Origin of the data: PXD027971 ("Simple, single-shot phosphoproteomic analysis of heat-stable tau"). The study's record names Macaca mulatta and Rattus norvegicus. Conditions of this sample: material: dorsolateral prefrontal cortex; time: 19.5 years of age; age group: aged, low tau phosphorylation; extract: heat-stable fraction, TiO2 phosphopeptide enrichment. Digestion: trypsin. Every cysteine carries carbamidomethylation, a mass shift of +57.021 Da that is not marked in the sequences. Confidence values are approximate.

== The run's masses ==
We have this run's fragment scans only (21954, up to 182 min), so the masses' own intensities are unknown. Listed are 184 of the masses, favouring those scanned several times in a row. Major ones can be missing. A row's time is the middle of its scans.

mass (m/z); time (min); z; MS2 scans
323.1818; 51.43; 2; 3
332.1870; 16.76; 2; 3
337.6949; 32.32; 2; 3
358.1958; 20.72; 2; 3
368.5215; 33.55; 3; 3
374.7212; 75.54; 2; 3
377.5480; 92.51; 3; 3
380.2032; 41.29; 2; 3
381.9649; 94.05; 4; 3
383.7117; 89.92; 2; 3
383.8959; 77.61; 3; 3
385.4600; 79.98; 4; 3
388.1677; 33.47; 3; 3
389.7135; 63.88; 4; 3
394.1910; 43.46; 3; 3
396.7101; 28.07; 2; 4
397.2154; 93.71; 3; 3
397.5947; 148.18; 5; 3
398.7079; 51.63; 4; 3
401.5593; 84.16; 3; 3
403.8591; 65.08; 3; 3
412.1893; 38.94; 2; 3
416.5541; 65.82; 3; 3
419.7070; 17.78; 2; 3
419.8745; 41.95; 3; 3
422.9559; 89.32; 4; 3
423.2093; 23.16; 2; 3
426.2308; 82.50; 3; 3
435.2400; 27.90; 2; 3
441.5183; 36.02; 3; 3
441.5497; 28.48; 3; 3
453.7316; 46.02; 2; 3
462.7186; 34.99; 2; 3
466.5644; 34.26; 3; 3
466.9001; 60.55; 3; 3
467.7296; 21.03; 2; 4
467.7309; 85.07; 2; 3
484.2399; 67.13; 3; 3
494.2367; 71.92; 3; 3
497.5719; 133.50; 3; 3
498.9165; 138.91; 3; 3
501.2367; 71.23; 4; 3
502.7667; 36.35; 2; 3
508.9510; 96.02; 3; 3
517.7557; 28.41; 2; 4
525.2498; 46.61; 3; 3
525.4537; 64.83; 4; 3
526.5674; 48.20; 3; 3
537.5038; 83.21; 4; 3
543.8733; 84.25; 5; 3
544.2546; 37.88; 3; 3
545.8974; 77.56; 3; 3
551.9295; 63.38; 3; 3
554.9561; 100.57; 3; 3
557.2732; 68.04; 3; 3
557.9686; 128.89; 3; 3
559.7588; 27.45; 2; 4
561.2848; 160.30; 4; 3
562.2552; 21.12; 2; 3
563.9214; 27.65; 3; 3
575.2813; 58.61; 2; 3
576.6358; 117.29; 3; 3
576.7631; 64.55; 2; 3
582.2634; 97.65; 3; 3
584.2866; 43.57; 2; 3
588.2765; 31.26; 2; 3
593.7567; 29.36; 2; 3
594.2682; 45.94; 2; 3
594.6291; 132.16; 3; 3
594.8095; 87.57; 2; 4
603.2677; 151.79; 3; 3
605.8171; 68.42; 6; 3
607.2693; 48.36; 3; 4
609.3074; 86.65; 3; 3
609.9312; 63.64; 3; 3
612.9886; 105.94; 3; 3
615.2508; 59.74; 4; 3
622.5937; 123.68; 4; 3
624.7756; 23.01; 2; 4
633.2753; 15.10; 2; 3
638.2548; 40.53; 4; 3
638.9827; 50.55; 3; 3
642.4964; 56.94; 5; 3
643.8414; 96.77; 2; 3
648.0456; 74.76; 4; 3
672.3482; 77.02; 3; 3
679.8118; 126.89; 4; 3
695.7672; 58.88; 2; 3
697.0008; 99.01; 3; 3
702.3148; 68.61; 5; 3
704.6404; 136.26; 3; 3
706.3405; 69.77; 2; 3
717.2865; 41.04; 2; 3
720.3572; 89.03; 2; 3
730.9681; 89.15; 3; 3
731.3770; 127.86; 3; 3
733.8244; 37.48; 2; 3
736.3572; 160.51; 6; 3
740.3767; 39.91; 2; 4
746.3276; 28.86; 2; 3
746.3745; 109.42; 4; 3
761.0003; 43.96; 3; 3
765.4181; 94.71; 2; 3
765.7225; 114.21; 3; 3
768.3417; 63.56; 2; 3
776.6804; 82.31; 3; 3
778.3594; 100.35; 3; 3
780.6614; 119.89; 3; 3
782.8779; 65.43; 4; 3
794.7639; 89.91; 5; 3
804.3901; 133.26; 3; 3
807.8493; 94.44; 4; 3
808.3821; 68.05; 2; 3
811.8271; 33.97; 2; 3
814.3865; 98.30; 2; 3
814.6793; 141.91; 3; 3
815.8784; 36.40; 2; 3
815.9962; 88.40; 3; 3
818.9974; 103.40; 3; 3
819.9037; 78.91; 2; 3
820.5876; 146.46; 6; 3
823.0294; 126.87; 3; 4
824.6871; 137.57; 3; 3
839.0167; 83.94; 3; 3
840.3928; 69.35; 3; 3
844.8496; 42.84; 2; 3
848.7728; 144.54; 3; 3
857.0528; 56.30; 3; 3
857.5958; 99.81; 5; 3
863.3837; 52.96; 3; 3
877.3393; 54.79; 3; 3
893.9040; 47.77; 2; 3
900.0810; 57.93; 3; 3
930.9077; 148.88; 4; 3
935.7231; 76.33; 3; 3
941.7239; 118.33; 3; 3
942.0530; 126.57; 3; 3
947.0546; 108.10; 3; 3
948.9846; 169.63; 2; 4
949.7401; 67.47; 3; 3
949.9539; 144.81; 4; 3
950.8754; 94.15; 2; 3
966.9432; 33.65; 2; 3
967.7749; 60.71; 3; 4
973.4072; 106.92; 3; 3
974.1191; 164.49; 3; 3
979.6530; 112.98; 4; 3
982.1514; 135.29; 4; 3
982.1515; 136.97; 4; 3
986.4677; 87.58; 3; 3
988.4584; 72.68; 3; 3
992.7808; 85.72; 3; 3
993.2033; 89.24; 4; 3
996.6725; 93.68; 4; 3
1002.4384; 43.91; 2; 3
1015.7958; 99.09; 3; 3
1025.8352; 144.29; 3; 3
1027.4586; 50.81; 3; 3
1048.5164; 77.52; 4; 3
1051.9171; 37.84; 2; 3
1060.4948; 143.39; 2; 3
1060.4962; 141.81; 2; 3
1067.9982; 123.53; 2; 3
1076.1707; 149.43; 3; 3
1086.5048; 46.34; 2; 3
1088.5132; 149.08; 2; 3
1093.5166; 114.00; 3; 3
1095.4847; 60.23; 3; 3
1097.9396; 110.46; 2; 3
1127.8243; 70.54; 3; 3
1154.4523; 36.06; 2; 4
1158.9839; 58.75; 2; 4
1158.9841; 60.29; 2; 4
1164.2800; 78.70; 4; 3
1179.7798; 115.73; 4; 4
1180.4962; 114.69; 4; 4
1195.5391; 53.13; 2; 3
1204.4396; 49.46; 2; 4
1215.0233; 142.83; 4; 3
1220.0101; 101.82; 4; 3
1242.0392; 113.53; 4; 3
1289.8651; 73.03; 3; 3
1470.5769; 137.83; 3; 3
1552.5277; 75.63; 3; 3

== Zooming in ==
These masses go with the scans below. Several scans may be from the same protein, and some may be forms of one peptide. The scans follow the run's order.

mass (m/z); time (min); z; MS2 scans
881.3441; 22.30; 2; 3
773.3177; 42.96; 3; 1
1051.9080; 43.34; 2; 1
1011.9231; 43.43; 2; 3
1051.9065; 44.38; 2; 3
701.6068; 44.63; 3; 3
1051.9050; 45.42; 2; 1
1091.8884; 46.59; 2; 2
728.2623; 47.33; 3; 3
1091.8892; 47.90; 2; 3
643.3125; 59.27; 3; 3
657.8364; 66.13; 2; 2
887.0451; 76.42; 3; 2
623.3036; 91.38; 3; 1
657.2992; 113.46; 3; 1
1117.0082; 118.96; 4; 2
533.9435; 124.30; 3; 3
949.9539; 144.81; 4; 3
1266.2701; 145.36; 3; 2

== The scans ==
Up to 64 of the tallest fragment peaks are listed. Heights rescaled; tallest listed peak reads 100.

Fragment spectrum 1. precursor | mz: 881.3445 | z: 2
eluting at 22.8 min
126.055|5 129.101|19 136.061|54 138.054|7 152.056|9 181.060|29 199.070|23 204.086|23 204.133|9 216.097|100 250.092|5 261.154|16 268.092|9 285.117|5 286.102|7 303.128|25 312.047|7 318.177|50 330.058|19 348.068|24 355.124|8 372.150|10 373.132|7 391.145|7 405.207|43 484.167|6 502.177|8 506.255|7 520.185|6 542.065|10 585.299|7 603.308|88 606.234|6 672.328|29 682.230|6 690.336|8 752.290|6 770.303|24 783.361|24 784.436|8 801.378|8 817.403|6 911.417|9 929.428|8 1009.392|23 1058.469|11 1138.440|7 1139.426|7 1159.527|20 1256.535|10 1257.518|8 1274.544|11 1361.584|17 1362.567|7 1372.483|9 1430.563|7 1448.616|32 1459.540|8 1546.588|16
Proposed peptides: not identified

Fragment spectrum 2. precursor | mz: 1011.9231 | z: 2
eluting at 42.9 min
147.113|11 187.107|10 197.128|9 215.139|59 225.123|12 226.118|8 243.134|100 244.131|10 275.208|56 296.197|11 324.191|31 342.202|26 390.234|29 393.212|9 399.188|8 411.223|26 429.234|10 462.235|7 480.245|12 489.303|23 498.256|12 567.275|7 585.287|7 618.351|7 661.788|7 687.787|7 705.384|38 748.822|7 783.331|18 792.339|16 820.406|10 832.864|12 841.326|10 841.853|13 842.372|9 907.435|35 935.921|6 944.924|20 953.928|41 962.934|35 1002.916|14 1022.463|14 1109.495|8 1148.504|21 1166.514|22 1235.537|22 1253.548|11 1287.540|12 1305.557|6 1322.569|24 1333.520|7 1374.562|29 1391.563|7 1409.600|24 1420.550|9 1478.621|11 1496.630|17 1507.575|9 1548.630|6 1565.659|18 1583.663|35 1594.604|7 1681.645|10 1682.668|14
Proposed peptides:
#1 ELVSSSSS(+79.97)GSDSDSEVDKK	leaning
#2 ELVSSSS(+79.97)SGSDSDSEVDKK	doubtful
These differ only in where the modification sits.
Protein: Activated RNA polymerase II transcriptional coactivator p15 (SUB1, F7AF44)
Fragment matches (top candidate): y1 147.113 | internal VS 187.107 | a2 215.139 | b2-18 225.123 | b2 243.134 | internal DK 244.131 | y2 275.208 | b3-18 324.191 | b3 342.202 | y3 390.234 | b4-18 411.223 | b4 429.234 | y4 489.303 | b5-18 498.256 | b6-18 585.287 | y5 618.351 | y13-98^2+ 661.788 | y6 705.384 | y15-98^2+ 748.822 | y16-98^2+ 792.339 | y7 820.406 | y16^2+ 841.326 | y8 907.435 | precursor-98^2+ 962.934 | precursor-18^2+ 1002.916 | y9 1022.463 | y10 1109.495 | y11-18 1148.504 | y11 1166.514 | y12-98 1235.537 | y13-98 1322.569 | y12 1333.520 | y14-98 1409.600 | y13 1420.550 | y15-98 1496.630 | y14 1507.575 | y16-98 1583.663 | y15 1594.604 | y16 1681.645

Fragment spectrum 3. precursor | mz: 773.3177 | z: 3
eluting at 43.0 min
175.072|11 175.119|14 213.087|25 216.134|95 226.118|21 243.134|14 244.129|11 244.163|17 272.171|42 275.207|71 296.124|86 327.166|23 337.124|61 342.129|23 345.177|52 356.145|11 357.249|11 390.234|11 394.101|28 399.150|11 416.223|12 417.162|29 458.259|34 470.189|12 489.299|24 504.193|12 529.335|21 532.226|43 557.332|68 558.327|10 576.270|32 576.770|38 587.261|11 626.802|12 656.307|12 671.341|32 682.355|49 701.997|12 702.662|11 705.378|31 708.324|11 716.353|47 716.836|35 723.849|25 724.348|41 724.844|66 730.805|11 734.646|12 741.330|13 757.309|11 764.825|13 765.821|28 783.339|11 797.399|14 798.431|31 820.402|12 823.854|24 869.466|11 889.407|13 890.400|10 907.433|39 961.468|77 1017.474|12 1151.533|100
Proposed peptides:
#1 SKELVSSSS(+79.97)S(+79.97)GSDSDSEVDKK	doubtful
#2 SKELVSSSSS(+79.97)GS(+79.97)DSDSEVDKK	doubtful
#3 SKELVS(+79.97)S(+79.97)SSSGSDSDSEVDKK	doubtful
#4 SKELVSSS(+79.97)S(+79.97)SGSDSDSEVDKK	doubtful
These differ only in where the modification sits.
Protein: Activated RNA polymerase II transcriptional coactivator p15 (SUB1, F7AF44), if the peptide is right
Fragment matches (top candidate): b2 216.134 | y2 275.207 | b3-18 327.166 | b3 345.177 | y3 390.234 | b4 458.259 | y4 489.299 | a5 529.335 | b5 557.332 | y6 705.378 | y7 820.402 | y8-17 890.400 | y8 907.433

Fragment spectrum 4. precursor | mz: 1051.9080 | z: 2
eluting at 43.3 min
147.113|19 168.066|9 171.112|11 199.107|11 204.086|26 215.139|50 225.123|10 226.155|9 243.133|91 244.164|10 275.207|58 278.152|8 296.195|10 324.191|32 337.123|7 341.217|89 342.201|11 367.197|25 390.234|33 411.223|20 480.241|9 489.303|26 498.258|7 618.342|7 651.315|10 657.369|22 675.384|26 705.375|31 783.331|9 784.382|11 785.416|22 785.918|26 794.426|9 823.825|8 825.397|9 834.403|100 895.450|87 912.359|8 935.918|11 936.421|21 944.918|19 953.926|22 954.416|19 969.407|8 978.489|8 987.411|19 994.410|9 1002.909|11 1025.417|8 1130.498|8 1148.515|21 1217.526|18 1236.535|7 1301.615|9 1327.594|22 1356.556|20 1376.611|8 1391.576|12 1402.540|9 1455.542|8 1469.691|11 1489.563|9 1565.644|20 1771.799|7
Proposed peptides:
#1 ELVSSSSS(+79.97)GSDS(+79.97)DSEVDKK	tentative
#2 ELVSSSS(+79.97)SGSDS(+79.97)DSEVDKK	doubtful
#3 ELVSSS(+79.97)SSGSDS(+79.97)DSEVDKK	doubtful
These differ only in where the modification sits.
Protein: Activated RNA polymerase II transcriptional coactivator p15 (SUB1, F7AF44), if the peptide is right
Fragment matches (top candidate): y1 147.113 | a2 215.139 | b2-18 225.123 | b2 243.133 | y2 275.207 | b3-18 324.191 | b3 342.201 | y3 390.234 | b4-18 411.223 | y4 489.303 | b5-18 498.258 | y5 618.342 | y6 705.375 | y8 987.411 | precursor-98^2+ 1002.909 | y11-98 1148.515 | y13-98 1402.540 | y14-98 1489.563

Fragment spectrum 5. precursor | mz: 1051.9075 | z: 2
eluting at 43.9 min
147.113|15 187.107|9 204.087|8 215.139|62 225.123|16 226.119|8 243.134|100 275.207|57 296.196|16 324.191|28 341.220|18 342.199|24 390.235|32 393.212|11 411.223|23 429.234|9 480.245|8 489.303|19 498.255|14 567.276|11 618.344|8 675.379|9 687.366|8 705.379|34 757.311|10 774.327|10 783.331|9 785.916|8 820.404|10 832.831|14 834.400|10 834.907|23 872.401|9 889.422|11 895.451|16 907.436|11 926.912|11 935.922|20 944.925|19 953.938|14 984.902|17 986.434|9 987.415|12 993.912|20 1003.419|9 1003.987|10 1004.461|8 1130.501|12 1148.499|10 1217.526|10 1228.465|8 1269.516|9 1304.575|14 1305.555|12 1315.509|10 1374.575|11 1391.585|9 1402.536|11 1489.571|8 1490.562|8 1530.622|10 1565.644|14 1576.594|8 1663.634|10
Proposed peptides:
#1 ELVSSSSS(+79.97)GSDS(+79.97)DSEVDKK	tentative
#2 ELVSSSSS(+79.97)GS(+79.97)DSDSEVDKK	doubtful
#3 ELVSSSSSGS(+79.97)DS(+79.97)DSEVDKK	doubtful
#4 ELVSSSS(+79.97)SGSDS(+79.97)DSEVDKK	doubtful
These differ only in where the modification sits.
Protein: Activated RNA polymerase II transcriptional coactivator p15 (SUB1, F7AF44)
Fragment matches (top candidate): y1 147.113 | internal VS 187.107 | a2 215.139 | b2-18 225.123 | b2 243.134 | y2 275.207 | b3-18 324.191 | b3 342.199 | y3 390.235 | b4-18 411.223 | b4 429.234 | y4 489.303 | b5-18 498.255 | y5 618.344 | y6-18 687.366 | y6 705.379 | y7 820.404 | y8-98 889.422 | y9-98 1004.461 | y11-98 1148.499 | y11-18 1228.465 | y12-98 1315.509 | y13-98 1402.536 | y14-98 1489.571 | y14-98 isotope 1490.562 | y15-98 1576.594 | y16-98 1663.634

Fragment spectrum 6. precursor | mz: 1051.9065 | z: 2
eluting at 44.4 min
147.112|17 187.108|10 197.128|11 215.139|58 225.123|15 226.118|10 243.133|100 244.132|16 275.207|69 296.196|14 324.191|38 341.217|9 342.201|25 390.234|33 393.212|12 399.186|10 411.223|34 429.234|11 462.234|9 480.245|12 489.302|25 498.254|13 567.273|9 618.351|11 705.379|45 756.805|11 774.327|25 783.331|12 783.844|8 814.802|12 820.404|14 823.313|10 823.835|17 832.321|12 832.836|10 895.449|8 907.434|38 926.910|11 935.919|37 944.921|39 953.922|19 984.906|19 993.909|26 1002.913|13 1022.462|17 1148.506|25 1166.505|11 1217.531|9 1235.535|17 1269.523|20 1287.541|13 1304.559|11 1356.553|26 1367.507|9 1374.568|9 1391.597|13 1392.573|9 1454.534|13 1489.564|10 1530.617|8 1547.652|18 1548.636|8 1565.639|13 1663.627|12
Proposed peptides:
#1 ELVSSSS(+79.97)S(+79.97)GSDSDSEVDKK	doubtful
#2 ELVSS(+79.97)SSS(+79.97)GSDSDSEVDKK	doubtful
#3 ELVSSSS(+79.97)SGS(+79.97)DSDSEVDKK	doubtful
#4 ELVSSS(+79.97)SS(+79.97)GSDSDSEVDKK	doubtful
These differ only in where the modification sits.
Protein: Activated RNA polymerase II transcriptional coactivator p15 (SUB1, F7AF44), if the peptide is right
Fragment matches (top candidate): y1 147.112 | internal VS 187.108 | a2 215.139 | b2-18 225.123 | b2 243.133 | y2 275.207 | b3-18 324.191 | b3 342.201 | y3 390.234 | b4-18 411.223 | b4 429.234 | y4 489.302 | b5-18 498.254 | y6 705.379 | y7 820.404 | y16-98^2+ 832.321 | y8 907.434 | precursor-98^2+ 1002.913 | y9 1022.462 | y11-18 1148.506 | y11 1166.505 | y12-98 1235.535 | y14-98 1489.564 | y16-98 1663.627

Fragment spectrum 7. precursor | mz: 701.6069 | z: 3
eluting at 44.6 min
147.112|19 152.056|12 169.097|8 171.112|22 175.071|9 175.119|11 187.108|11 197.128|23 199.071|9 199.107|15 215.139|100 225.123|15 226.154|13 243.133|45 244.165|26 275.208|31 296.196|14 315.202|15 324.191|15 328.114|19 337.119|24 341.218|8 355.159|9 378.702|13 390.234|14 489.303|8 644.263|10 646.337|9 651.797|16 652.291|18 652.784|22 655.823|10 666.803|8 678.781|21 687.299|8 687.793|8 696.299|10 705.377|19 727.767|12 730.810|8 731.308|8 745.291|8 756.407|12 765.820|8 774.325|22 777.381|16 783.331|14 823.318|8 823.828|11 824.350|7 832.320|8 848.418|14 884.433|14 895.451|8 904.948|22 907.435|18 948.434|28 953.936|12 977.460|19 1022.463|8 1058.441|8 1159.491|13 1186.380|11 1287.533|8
Proposed peptides:
#1 ELVSSS(+79.97)S(+79.97)SGSDSDSEVDKK	doubtful
#2 ELVSSS(+79.97)SS(+79.97)GSDSDSEVDKK	doubtful
#3 ELVSSSS(+79.97)S(+79.97)GSDSDSEVDKK	doubtful
#4 ELVSSSS(+79.97)SGS(+79.97)DSDSEVDKK	doubtful
These differ only in where the modification sits.
Protein: Activated RNA polymerase II transcriptional coactivator p15 (SUB1, F7AF44), if the peptide is right
Fragment matches (top candidate): y1 147.112 | y3-17^2+ 187.108 | a2 215.139 | b2-18 225.123 | b2 243.133 | y2 275.208 | b3-18 324.191 | y3 390.234 | y4 489.303 | y6 705.377 | y14-98^2+ 745.291 | y16-98^2+ 832.320 | y8 907.435 | y9 1022.463

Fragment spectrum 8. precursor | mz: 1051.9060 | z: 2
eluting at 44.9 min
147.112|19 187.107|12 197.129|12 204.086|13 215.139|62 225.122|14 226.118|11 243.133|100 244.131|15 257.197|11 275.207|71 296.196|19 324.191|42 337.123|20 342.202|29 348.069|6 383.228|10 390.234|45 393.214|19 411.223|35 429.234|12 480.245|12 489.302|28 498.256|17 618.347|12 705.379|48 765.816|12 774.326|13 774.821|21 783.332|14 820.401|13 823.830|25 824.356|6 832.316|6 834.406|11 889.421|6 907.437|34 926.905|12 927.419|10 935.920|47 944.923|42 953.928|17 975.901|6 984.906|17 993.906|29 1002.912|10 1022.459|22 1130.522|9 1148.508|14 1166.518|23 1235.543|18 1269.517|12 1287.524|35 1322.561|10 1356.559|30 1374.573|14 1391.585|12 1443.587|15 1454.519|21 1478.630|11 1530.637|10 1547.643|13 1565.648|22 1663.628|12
Proposed peptides:
#1 ELVSS(+79.97)SSS(+79.97)GSDSDSEVDKK	tentative
#2 ELVSSS(+79.97)SS(+79.97)GSDSDSEVDKK	doubtful
#3 ELVSS(+79.97)SSSGS(+79.97)DSDSEVDKK	doubtful
These differ only in where the modification sits.
Protein: Activated RNA polymerase II transcriptional coactivator p15 (SUB1, F7AF44), if the peptide is right
Fragment matches (top candidate): y1 147.112 | internal VS 187.107 | a2 215.139 | b2-18 225.122 | b2 243.133 | internal DK 244.131 | y2-18 257.197 | y2 275.207 | b3-18 324.191 | b3 342.202 | y3 390.234 | b4-18 411.223 | b4 429.234 | y4 489.302 | b5-98 498.256 | y5 618.347 | y6 705.379 | y7 820.401 | y16-98^2+ 832.316 | y8-18 889.421 | y8 907.437 | precursor-98^2+ 1002.912 | y9 1022.459 | y11-18 1148.508 | y11 1166.518 | y12-98 1235.543 | y13-98 1322.561 | y16-98 1663.628

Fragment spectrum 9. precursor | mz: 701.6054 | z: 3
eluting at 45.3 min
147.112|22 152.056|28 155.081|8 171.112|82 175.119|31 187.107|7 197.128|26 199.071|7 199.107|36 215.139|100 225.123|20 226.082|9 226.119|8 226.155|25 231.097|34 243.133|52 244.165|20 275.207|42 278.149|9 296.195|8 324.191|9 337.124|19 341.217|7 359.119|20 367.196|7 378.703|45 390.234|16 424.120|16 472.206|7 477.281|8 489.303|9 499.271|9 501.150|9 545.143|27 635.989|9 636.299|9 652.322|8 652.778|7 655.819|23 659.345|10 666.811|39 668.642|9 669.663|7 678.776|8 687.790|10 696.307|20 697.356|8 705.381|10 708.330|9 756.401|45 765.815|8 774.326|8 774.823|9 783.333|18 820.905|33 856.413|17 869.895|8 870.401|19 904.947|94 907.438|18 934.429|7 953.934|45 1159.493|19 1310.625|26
Proposed peptides:
#1 ELVS(+79.97)S(+79.97)SSSGSDSDSEVDKK	doubtful
#2 ELVS(+79.97)SS(+79.97)SSGSDSDSEVDKK	doubtful
#3 ELVSS(+79.97)S(+79.97)SSGSDSDSEVDKK	doubtful
#4 ELVSS(+79.97)SS(+79.97)SGSDSDSEVDKK	doubtful
These differ only in where the modification sits.
Protein: Activated RNA polymerase II transcriptional coactivator p15 (SUB1, F7AF44), if the peptide is right
Fragment matches (top candidate): y1 147.112 | y3-17^2+ 187.107 | a2 215.139 | b2-18 225.123 | b2 243.133 | y2 275.207 | b3-18 324.191 | y3 390.234 | y4 489.303 | y6 705.381 | y8 907.438

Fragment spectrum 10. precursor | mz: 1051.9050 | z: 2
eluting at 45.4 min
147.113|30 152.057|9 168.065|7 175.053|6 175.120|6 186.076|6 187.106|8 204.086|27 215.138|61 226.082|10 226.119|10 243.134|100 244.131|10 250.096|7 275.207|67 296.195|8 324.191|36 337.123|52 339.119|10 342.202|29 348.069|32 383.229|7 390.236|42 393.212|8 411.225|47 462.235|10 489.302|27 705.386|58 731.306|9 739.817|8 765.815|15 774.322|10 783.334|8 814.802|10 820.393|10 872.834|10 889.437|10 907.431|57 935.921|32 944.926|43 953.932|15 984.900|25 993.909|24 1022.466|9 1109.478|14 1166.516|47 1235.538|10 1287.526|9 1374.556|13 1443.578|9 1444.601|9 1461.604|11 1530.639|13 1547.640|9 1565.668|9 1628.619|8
Proposed peptides:
#1 ELVS(+79.97)SSSS(+79.97)GSDSDSEVDKK	doubtful
#2 ELVS(+79.97)SS(+79.97)SSGSDSDSEVDKK	doubtful
#3 ELVS(+79.97)SSS(+79.97)SGSDSDSEVDKK	doubtful
#4 ELVS(+79.97)S(+79.97)SSSGSDSDSEVDKK	doubtful
These differ only in where the modification sits.
Protein: Activated RNA polymerase II transcriptional coactivator p15 (SUB1, F7AF44), if the peptide is right
Fragment matches (top candidate): y1 147.113 | a2 215.138 | b2 243.134 | internal DK 244.131 | y2 275.207 | b3-18 324.191 | b3 342.202 | y3 390.236 | b4-98 411.225 | y4 489.302 | y6 705.386 | y7 820.393 | y8-18 889.437 | y8 907.431 | y9 1022.466 | y10 1109.478 | y11 1166.516 | y12-98 1235.538

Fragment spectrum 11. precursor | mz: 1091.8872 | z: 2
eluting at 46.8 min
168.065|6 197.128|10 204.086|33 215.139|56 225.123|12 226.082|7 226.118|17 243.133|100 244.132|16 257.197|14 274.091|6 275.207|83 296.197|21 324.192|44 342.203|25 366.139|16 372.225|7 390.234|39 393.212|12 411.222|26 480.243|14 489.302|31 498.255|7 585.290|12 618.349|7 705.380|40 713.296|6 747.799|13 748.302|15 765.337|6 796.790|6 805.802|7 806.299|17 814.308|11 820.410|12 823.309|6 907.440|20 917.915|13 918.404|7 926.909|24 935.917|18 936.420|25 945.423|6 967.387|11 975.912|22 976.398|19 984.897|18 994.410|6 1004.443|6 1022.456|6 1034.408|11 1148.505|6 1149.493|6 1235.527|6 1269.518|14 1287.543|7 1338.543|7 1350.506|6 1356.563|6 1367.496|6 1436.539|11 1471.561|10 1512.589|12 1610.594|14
Proposed peptides:
#1 ELVSSS(+79.97)S(+79.97)SGS(+79.97)DSDSEVDKK	doubtful
#2 ELVSS(+79.97)SS(+79.97)SGS(+79.97)DSDSEVDKK	doubtful
#3 ELVS(+79.97)SSS(+79.97)SGS(+79.97)DSDSEVDKK	doubtful
#4 ELVSSS(+79.97)S(+79.97)S(+79.97)GSDSDSEVDKK	doubtful
These differ only in where the modification sits.
Protein: Activated RNA polymerase II transcriptional coactivator p15 (SUB1, F7AF44), if the peptide is right
Fragment matches (top candidate): a2 215.139 | b2-18 225.123 | b2 243.133 | y2-18 257.197 | y2 275.207 | b3-18 324.192 | b3 342.203 | y3-18 372.225 | y3 390.234 | b4-18 411.222 | y4 489.302 | b5-18 498.255 | b6-98 585.290 | y5 618.349 | y6 705.380 | y7 820.410 | y8 907.440 | y9-18 1004.443 | y9 1022.456 | y11-98 1148.505 | y12-98 1235.527

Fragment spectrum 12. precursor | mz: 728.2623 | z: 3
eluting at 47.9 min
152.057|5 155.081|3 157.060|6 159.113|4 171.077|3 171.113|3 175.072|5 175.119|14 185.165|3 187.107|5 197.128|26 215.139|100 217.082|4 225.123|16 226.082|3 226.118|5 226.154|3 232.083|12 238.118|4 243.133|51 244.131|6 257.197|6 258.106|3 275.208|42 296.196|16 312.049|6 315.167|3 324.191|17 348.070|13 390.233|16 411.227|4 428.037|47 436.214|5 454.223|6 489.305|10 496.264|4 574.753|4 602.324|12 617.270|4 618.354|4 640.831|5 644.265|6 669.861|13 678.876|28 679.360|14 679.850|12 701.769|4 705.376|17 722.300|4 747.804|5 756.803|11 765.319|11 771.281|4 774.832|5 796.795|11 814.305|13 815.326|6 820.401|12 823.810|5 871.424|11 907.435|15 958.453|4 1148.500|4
Proposed peptides:
#1 ELVS(+79.97)SSS(+79.97)SGS(+79.97)DSDSEVDKK	doubtful
#2 ELVSS(+79.97)SS(+79.97)SGS(+79.97)DSDSEVDKK	doubtful
#3 ELVS(+79.97)SSSS(+79.97)GS(+79.97)DSDSEVDKK	doubtful
#4 ELVSSS(+79.97)S(+79.97)SGS(+79.97)DSDSEVDKK	doubtful
These differ only in where the modification sits.
Protein: Activated RNA polymerase II transcriptional coactivator p15 (SUB1, F7AF44), if the peptide is right
Fragment matches (top candidate): internal SS-18 157.060 | internal SS 175.072 | y3-17^2+ 187.107 | a2 215.139 | internal SE 217.082 | b2-18 225.123 | b2 243.133 | internal DK 244.131 | y2-18 257.197 | y2 275.208 | b3-18 324.191 | y3 390.233 | b4-98 411.227 | y8^2+ 454.223 | y4 489.305 | y11-98^2+ 574.753 | y13-98^2+ 701.769 | y6 705.376 | y7 820.401 | y8 907.435 | y11-98 1148.500

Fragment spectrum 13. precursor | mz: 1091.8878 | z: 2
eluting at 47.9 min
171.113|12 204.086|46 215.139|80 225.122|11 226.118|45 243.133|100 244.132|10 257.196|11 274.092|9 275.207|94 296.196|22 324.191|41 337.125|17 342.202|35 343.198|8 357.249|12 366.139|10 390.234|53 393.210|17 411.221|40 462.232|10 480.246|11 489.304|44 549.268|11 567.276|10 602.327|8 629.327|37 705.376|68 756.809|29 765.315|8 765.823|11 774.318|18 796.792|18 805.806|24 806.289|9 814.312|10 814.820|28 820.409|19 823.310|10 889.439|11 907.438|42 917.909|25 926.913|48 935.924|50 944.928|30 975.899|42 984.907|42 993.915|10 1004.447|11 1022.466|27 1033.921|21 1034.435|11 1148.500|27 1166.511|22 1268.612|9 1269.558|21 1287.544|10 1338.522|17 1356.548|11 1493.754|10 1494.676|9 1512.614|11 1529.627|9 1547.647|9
Proposed peptides:
#1 ELVS(+79.97)S(+79.97)SSS(+79.97)GSDSDSEVDKK	doubtful
#2 ELVS(+79.97)S(+79.97)S(+79.97)SSGSDSDSEVDKK	doubtful
#3 ELVS(+79.97)SS(+79.97)S(+79.97)SGSDSDSEVDKK	doubtful
#4 ELVS(+79.97)SS(+79.97)SS(+79.97)GSDSDSEVDKK	doubtful
These differ only in where the modification sits.
Protein: Activated RNA polymerase II transcriptional coactivator p15 (SUB1, F7AF44), if the peptide is right
Fragment matches (top candidate): a2 215.139 | b2-18 225.122 | b2 243.133 | y2-18 257.196 | y2 275.207 | b3-18 324.191 | b3 342.202 | internal VDK 343.198 | y3 390.234 | b4-98 411.221 | y4 489.304 | y6 705.376 | y7 820.409 | y8 907.438 | y9-18 1004.447 | y9 1022.466 | y11-18 1148.500 | y11 1166.511

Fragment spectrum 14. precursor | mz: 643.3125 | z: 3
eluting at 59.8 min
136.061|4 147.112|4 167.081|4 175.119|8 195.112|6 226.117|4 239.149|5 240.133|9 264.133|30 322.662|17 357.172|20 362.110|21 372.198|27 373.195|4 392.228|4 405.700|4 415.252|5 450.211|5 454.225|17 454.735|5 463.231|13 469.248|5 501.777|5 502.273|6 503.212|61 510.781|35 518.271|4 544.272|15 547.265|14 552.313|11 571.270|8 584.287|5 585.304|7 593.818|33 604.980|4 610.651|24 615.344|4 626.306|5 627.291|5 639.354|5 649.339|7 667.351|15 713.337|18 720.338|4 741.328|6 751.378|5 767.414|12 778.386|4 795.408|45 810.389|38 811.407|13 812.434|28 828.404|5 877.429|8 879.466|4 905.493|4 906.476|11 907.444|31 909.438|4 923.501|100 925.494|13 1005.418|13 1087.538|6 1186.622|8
Proposed peptides:
#1 RTNPPTQKPPS(+79.97)PPMSGR	confident
Protein: Abl interactor 1 (EGK_19535, G7N1S0)
Fragment matches: y1 175.119 | internal PP 195.112 | y6^2+ 322.662 | y7-98^2+ 357.172 | internal PPS(+79.97) 362.110 | b3 372.198 | y8-98^2+ 405.700 | y4 450.211 | y9-98^2+ 454.225 | b4 469.248 | b9-18^2+ 501.777 | b9-17^2+ 502.273 | y9^2+ 503.212 | b9^2+ 510.781 | y10-98^2+ 518.271 | y5 547.265 | internal PPTQK 552.313 | b11-98^2+ 593.818 | precursor-98^3+ 610.651 | y6-18 626.306 | y6-17 627.291 | a6 639.354 | b6-18 649.339 | b6 667.351 | y7-98 713.337 | a7 767.414 | b7-17 778.386 | b7 795.408 | y8-98 810.389 | b8-18 905.493 | b8-17 906.476 | y9-98 907.444 | b8 923.501 | y9 1005.418 | b11-98 1186.622

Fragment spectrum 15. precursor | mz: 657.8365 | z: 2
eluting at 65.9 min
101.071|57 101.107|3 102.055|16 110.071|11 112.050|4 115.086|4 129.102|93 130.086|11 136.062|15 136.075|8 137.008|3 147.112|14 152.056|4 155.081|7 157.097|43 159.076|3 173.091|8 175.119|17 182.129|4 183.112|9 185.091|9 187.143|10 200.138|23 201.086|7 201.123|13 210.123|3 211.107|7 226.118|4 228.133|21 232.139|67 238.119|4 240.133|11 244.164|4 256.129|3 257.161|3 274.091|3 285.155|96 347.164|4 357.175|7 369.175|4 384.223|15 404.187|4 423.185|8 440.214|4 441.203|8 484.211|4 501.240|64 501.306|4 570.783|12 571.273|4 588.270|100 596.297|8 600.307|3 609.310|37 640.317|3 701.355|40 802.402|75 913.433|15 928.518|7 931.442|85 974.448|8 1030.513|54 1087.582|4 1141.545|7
Proposed peptides:
#1 GVQVETISPGDGR	confident
Protein: peptidylprolyl isomerase (EGK_02578, G7N2R1)
Fragment matches: imm Q 101.071 | imm E 102.055 | a2 129.102 | internal PG 155.081 | b2 157.097 | y1 175.119 | internal IS-18 183.112 | internal SP 185.091 | internal VQ-28 200.138 | internal IS 201.123 | internal VQ 228.133 | y2 232.139 | a3 257.161 | b3 285.155 | y3 347.164 | internal QVE 357.175 | b4 384.223 | y4 404.187 | y5-17 484.211 | y5 501.240 | y11-18^2+ 570.783 | y11-17^2+ 571.273 | y6 588.270 | b6-18 596.297 | y7 701.355 | y8 802.402 | y9-18 913.433 | y9 931.442 | y10 1030.513 | y11-17 1141.545

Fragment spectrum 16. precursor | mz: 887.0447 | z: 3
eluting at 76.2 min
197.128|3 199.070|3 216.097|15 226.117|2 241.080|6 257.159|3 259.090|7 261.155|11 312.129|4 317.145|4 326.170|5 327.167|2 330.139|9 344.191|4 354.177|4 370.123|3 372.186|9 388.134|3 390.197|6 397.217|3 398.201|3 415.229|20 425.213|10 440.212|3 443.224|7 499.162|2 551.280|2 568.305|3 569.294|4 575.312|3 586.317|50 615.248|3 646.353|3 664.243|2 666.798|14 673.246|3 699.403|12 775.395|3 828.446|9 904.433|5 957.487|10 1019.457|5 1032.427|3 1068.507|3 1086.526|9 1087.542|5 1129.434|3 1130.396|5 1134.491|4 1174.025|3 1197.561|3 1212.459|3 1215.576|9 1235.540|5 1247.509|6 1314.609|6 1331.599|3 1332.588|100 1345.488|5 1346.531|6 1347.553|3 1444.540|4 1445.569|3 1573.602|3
Proposed peptides:
#1 SQTT(+79.97)TGRDSDTDVEEEELPVENK	doubtful
#2 SQTTTGRDS(+79.97)DTDVEEEELPVENK	doubtful
#3 SQTTT(+79.97)GRDSDTDVEEEELPVENK	doubtful
#4 SQTTTGRDSDT(+79.97)DVEEEELPVENK	doubtful
These differ only in where the modification sits.
Protein: Mediator of DNA damage checkpoint protein 1 (MDC1, Q5TM68)
Fragment matches (top candidate): b2-17 199.070 | b2 216.097 | y2 261.155 | b3 317.145 | internal PVE 326.170 | internal EEE-18 370.123 | y3-18 372.186 | internal EEE 388.134 | y3 390.197 | internal PVEN 440.212 | y5-18 568.305 | y5-17 569.294 | y5 586.317 | b12-18^2+ 664.243 | b12^2+ 673.246 | y6 699.403 | y7 828.446 | y8 957.487 | y9-18 1068.507 | y9 1086.526 | y10-18 1197.561 | b11-18 1212.459 | y10 1215.576 | b12-98 1247.509 | b12 1345.488 | b14 1573.602

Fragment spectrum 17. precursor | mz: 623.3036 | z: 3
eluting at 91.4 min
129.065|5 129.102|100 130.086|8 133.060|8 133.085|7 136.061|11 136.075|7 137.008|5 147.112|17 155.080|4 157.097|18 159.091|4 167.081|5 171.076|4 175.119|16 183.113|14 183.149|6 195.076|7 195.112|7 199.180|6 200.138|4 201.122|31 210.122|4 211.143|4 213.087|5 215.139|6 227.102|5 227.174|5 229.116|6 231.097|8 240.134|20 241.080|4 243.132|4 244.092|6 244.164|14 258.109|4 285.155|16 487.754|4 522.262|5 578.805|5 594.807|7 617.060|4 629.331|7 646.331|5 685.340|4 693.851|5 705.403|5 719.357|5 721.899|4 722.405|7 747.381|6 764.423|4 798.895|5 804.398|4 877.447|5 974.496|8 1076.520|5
Proposed peptides:
#1 GVQVETIS(+79.97)PGDGRTFPK	confident
Protein: peptidylprolyl isomerase (EGK_02578, G7N2R1)
Fragment matches: a2 129.102 | y1-17 130.086 | y1 147.112 | internal PG 155.080 | b2 157.097 | internal VE-28 201.122 | internal ET-18 213.087 | internal TI 215.139 | internal VE 229.116 | internal ET 231.097 | y2 244.164 | b3 285.155 | y9^2+ 487.754 | y10-98^2+ 522.262 | y11-98^2+ 578.805 | y12-98^2+ 629.331 | y13-98^2+ 693.851 | y6 705.403 | y8 877.447 | y9 974.496

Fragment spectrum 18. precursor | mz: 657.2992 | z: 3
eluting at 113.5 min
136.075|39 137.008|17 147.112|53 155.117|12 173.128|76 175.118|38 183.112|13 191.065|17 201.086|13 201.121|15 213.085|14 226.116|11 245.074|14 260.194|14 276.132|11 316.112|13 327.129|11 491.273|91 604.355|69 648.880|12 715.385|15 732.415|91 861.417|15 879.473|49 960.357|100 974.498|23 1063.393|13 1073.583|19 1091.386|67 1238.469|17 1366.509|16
Proposed peptides:
#1 (-17.03)-QSSSSRDDNMFQIGKMR	fairly confident
Protein: Activated RNA polymerase II transcriptional coactivator p15 (SUB1, F7AF44)
Fragment matches: y1 175.118 | internal FQ 276.132 | y4 491.273 | y5 604.355 | y6-17 715.385 | y6 732.415 | y7 879.473 | b9 960.357 | b10 1091.386 | b11 1238.469 | b12 1366.509

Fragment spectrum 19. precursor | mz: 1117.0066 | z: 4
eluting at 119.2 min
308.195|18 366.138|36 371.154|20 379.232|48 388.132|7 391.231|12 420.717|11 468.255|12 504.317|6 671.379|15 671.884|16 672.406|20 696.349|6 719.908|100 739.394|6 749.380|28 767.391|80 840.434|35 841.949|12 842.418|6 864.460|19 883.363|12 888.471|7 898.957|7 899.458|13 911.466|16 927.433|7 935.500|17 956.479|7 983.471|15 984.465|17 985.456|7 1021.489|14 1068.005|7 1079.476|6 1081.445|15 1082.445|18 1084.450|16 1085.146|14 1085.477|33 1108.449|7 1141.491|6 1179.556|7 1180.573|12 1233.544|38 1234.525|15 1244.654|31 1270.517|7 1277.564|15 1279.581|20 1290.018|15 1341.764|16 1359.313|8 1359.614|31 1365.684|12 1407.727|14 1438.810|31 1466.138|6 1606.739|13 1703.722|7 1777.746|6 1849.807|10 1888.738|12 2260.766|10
Proposed peptides:
#1 TASEPPLAPPVSEEEDEEEEEEEDDN(+0.98)EPPPVIAPRPEHTK	fairly confident
Protein: Serine/threonine-protein kinase PAK 3 (EGK_20830, A0A8J8YBR7)
Fragment matches: internal PPL 308.195 | b4-18 371.154 | internal PPLA 379.232 | internal EEE 388.132 | internal PPPV 391.231 | y8^2+ 468.255 | internal PPPVI 504.317 | y12^2+ 671.379 | y12^2+ isotope 671.884 | b7 696.349 | y13^2+ 719.908 | a8 739.394 | b8-18 749.380 | b8 767.391 | y15^2+ 841.949 | b9 864.460 | y16^2+ 899.458 | y8 935.500 | y18^2+ 1021.489 | y32^3+ 1233.544 | y22^2+ 1279.581 | y12 1341.764 | y36^3+ 1359.614 | y13 1438.810 | y25^2+ 1466.138 | y32^2+ 1849.807

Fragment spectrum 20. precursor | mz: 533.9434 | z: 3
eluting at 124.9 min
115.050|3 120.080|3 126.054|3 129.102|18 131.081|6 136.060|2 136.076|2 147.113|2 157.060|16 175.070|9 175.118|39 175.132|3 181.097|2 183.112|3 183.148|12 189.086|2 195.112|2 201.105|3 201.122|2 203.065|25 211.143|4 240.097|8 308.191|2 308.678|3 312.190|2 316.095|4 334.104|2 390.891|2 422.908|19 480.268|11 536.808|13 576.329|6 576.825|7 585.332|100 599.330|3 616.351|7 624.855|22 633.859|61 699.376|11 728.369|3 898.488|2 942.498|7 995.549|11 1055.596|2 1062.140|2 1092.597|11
Proposed peptides:
#1 SDMPPLTLEGIRDR	confident
Protein: Acyl carrier protein (EGK_12602, G7NQ15)
Fragment matches: a2 175.070 | y1 175.118 | internal PL-28 183.148 | internal PP 195.112 | b2 203.065 | internal PL 211.143 | y5^2+ 308.678 | internal PLT 312.190 | b3-18 316.095 | b3 334.104 | y11^3+ 422.908 | y8^2+ 480.268 | y9^2+ 536.808 | y10-18^2+ 576.329 | y10-17^2+ 576.825 | y10^2+ 585.332 | y5-17 599.330 | y5 616.351 | y11-18^2+ 624.855 | y11^2+ 633.859 | y12^2+ 699.376 | y6-17 728.369 | y8-17 942.498

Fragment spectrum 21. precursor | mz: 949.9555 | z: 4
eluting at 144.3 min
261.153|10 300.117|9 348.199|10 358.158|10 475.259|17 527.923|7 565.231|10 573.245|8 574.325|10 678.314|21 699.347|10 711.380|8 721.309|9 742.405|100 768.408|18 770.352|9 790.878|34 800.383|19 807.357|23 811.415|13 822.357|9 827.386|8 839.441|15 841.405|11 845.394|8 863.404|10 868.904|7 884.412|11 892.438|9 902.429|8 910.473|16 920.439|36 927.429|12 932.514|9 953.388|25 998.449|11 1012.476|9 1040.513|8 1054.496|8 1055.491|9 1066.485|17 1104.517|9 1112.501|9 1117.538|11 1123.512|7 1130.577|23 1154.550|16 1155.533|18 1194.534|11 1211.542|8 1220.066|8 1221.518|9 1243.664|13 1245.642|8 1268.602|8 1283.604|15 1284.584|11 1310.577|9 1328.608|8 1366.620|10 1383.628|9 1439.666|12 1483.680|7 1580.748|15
Proposed peptides:
#1 IEDSQPHIPLIDDTDLEEDAALKQNSS(+79.97)PPSSLNK	fairly confident
#2 IEDSQPHIPLIDDTDLEEDAALKQNS(+79.97)SPPSSLNK	doubtful
These differ only in where the modification sits.
Protein: Plasma membrane calcium-transporting ATPase 2 (Atp2b2, P11506, Rattus norvegicus)
Fragment matches (top candidate): y2 261.153 | internal PHI 348.199 | b3 358.158 | b5 573.245 | y7 742.405 | b7 807.357 | y8-98 811.415 | b15^2+ 845.394 | y16^2+ 868.904 | b8-18 902.429 | b8 920.439 | y25^3+ 927.429 | y19^2+ 1054.496 | b10 1130.577 | y22-17^2+ 1211.542 | y11-17 1221.518 | b11 1243.664 | y12 1366.620

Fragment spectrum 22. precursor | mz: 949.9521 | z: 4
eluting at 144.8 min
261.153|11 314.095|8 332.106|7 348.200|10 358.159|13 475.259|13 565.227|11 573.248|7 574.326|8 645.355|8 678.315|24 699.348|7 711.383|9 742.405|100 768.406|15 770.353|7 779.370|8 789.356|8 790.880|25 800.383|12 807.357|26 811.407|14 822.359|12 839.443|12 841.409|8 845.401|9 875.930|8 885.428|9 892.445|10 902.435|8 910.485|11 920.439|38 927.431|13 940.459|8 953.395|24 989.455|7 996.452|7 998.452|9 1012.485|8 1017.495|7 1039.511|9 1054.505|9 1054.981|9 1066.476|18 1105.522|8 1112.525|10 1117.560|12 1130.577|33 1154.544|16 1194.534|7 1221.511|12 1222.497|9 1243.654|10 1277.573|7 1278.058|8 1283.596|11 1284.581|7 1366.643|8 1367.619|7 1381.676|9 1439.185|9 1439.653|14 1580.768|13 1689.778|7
Same precursor as scan 21. The peaks in common include scan 21's b10, b11, b15^2+, y2, y7, y12, y19^2+ and y25^3+.
Proposed peptides:
#1 IEDSQPHIPLIDDTDLEEDAALKQNSS(+79.97)PPSSLNK	leaning
#2 IEDSQPHIPLIDDTDLEEDAALKQNS(+79.97)SPPSSLNK	doubtful
These differ only in where the modification sits.
Protein: Plasma membrane calcium-transporting ATPase 2 (Atp2b2, P11506, Rattus norvegicus)
Fragment matches (top candidate): y2 261.153 | internal EDS-18 314.095 | internal EDS 332.106 | internal PHI 348.200 | b3 358.159 | b5 573.248 | y6 645.355 | y7 742.405 | b14-17^2+ 779.370 | b7-18 789.356 | b7 807.357 | y15^2+ 811.407 | b15^2+ 845.401 | a8 892.445 | b8-18 902.435 | b8 920.439 | y25^3+ 927.431 | y18-17^2+ 989.455 | y9 996.452 | b9 1017.495 | y19^2+ 1054.505 | b10 1130.577 | y11-17 1221.511 | b11 1243.654 | y23^2+ 1277.573 | y12 1366.643 | y26^2+ 1439.185 | b15 1689.778

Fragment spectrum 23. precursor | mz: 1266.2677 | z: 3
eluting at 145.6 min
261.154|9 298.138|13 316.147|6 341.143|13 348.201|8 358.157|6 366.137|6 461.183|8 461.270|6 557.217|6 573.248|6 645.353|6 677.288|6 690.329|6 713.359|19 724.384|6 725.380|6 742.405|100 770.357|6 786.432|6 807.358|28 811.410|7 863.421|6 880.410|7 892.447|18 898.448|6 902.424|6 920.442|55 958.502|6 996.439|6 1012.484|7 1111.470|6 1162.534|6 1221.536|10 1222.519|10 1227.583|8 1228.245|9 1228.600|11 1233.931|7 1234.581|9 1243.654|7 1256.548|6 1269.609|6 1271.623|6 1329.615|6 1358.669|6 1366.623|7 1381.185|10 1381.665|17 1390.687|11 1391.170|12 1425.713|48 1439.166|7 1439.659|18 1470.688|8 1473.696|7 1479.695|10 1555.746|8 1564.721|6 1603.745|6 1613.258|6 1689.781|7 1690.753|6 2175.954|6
Same neutral mass as scan 21, in a different charge state. Shared peaks include scan 21's b3, b5, b7, b8, b11, y2, y7 and y12.
Proposed peptides:
#1 IEDSQPHIPLIDDTDLEEDAALKQNSS(+79.97)PPSSLNK	leaning
#2 IEDSQPHIPLIDDTDLEEDAALKQNS(+79.97)SPPSSLNK	doubtful
These differ only in where the modification sits.
Protein: Plasma membrane calcium-transporting ATPase 2 (Atp2b2, P11506, Rattus norvegicus)
Fragment matches (top candidate): y2 261.154 | internal PHI 348.201 | b3 358.157 | y4 461.270 | b5 573.248 | y6 645.353 | y7-18 724.384 | y7-17 725.380 | y7 742.405 | b7 807.358 | y15^2+ 811.410 | a8 892.447 | y9-98 898.448 | b8-18 902.424 | b8 920.442 | y9 996.439 | y10-98 1012.484 | y21^2+ 1162.534 | b11 1243.654 | b23-17^2+ 1271.623 | b12 1358.669 | y12 1366.623 | y26^2+ 1439.166 | y26^2+ isotope 1439.659 | b13 1473.696 | y13 1479.695 | y28-17^2+ 1555.746 | y29-18^2+ 1603.745 | b15 1689.781 | b19 2175.954

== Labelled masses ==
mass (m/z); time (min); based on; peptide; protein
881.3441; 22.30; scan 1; unknown; -
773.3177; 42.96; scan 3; SKELVSSSS(+79.97)S(+79.97)GSDSDSEVDKK (only a guess); SUB1, if the peptide is right
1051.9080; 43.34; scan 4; ELVSSSSS(+79.97)GSDS(+79.97)DSEVDKK (only a guess); SUB1, if the peptide is right
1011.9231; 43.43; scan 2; ELVSSSSS(+79.97)GSDSDSEVDKK (site uncertain); SUB1
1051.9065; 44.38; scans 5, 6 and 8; ELVSSSSS(+79.97)GSDS(+79.97)DSEVDKK (site uncertain); SUB1
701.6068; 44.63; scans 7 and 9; ELVSSS(+79.97)S(+79.97)SGSDSDSEVDKK (only a guess); SUB1, if the peptide is right
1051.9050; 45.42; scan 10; ELVS(+79.97)SSSS(+79.97)GSDSDSEVDKK (only a guess); SUB1, if the peptide is right
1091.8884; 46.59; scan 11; ELVSSS(+79.97)S(+79.97)SGS(+79.97)DSDSEVDKK (only a guess); SUB1, if the peptide is right
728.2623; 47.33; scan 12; ELVS(+79.97)SSS(+79.97)SGS(+79.97)DSDSEVDKK (only a guess); SUB1, if the peptide is right
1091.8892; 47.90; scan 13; ELVS(+79.97)S(+79.97)SSS(+79.97)GSDSDSEVDKK (only a guess); SUB1, if the peptide is right
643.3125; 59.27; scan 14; RTNPPTQKPPS(+79.97)PPMSGR; Abl interactor 1 (G7N1S0)
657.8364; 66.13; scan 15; GVQVETISPGDGR; peptidylprolyl isomerase (G7N2R1)
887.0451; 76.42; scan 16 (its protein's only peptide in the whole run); SQTT(+79.97)TGRDSDTDVEEEELPVENK (site uncertain); MDC1 (rests on one peptide)
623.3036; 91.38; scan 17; GVQVETIS(+79.97)PGDGRTFPK; peptidylprolyl isomerase (G7N2R1)
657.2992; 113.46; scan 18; (-17.03)-QSSSSRDDNMFQIGKMR; SUB1
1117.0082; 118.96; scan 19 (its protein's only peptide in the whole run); TASEPPLAPPVSEEEDEEEEEEEDDN(+0.98)EPPPVIAPRPEHTK; Serine/threonine-protein kinase PAK 3 (A0A8J8YBR7) (rests on one peptide)
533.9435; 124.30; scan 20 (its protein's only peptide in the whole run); SDMPPLTLEGIRDR; Acyl carrier protein (G7NQ15) (rests on one peptide)
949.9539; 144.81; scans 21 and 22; IEDSQPHIPLIDDTDLEEDAALKQNSS(+79.97)PPSSLNK (site uncertain); Atp2b2
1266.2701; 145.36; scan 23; IEDSQPHIPLIDDTDLEEDAALKQNSS(+79.97)PPSSLNK (site uncertain); Atp2b2

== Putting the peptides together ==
- Scans 2, 5 and 18: 2 peptides of Activated RNA polymerase II transcriptional coactivator p15 (SUB1, F7AF44). These scans cover residues 6-24 and 54-70 of its 127 residues. Scans 3, 4, 6, 7, 8, 9, 10, 11, 12 and 13 may belong here too.
- Scans 15 and 17: 2 peptides of peptidylprolyl isomerase (EGK_02578, G7N2R1). These scans cover residues 39-55 of its 145 residues.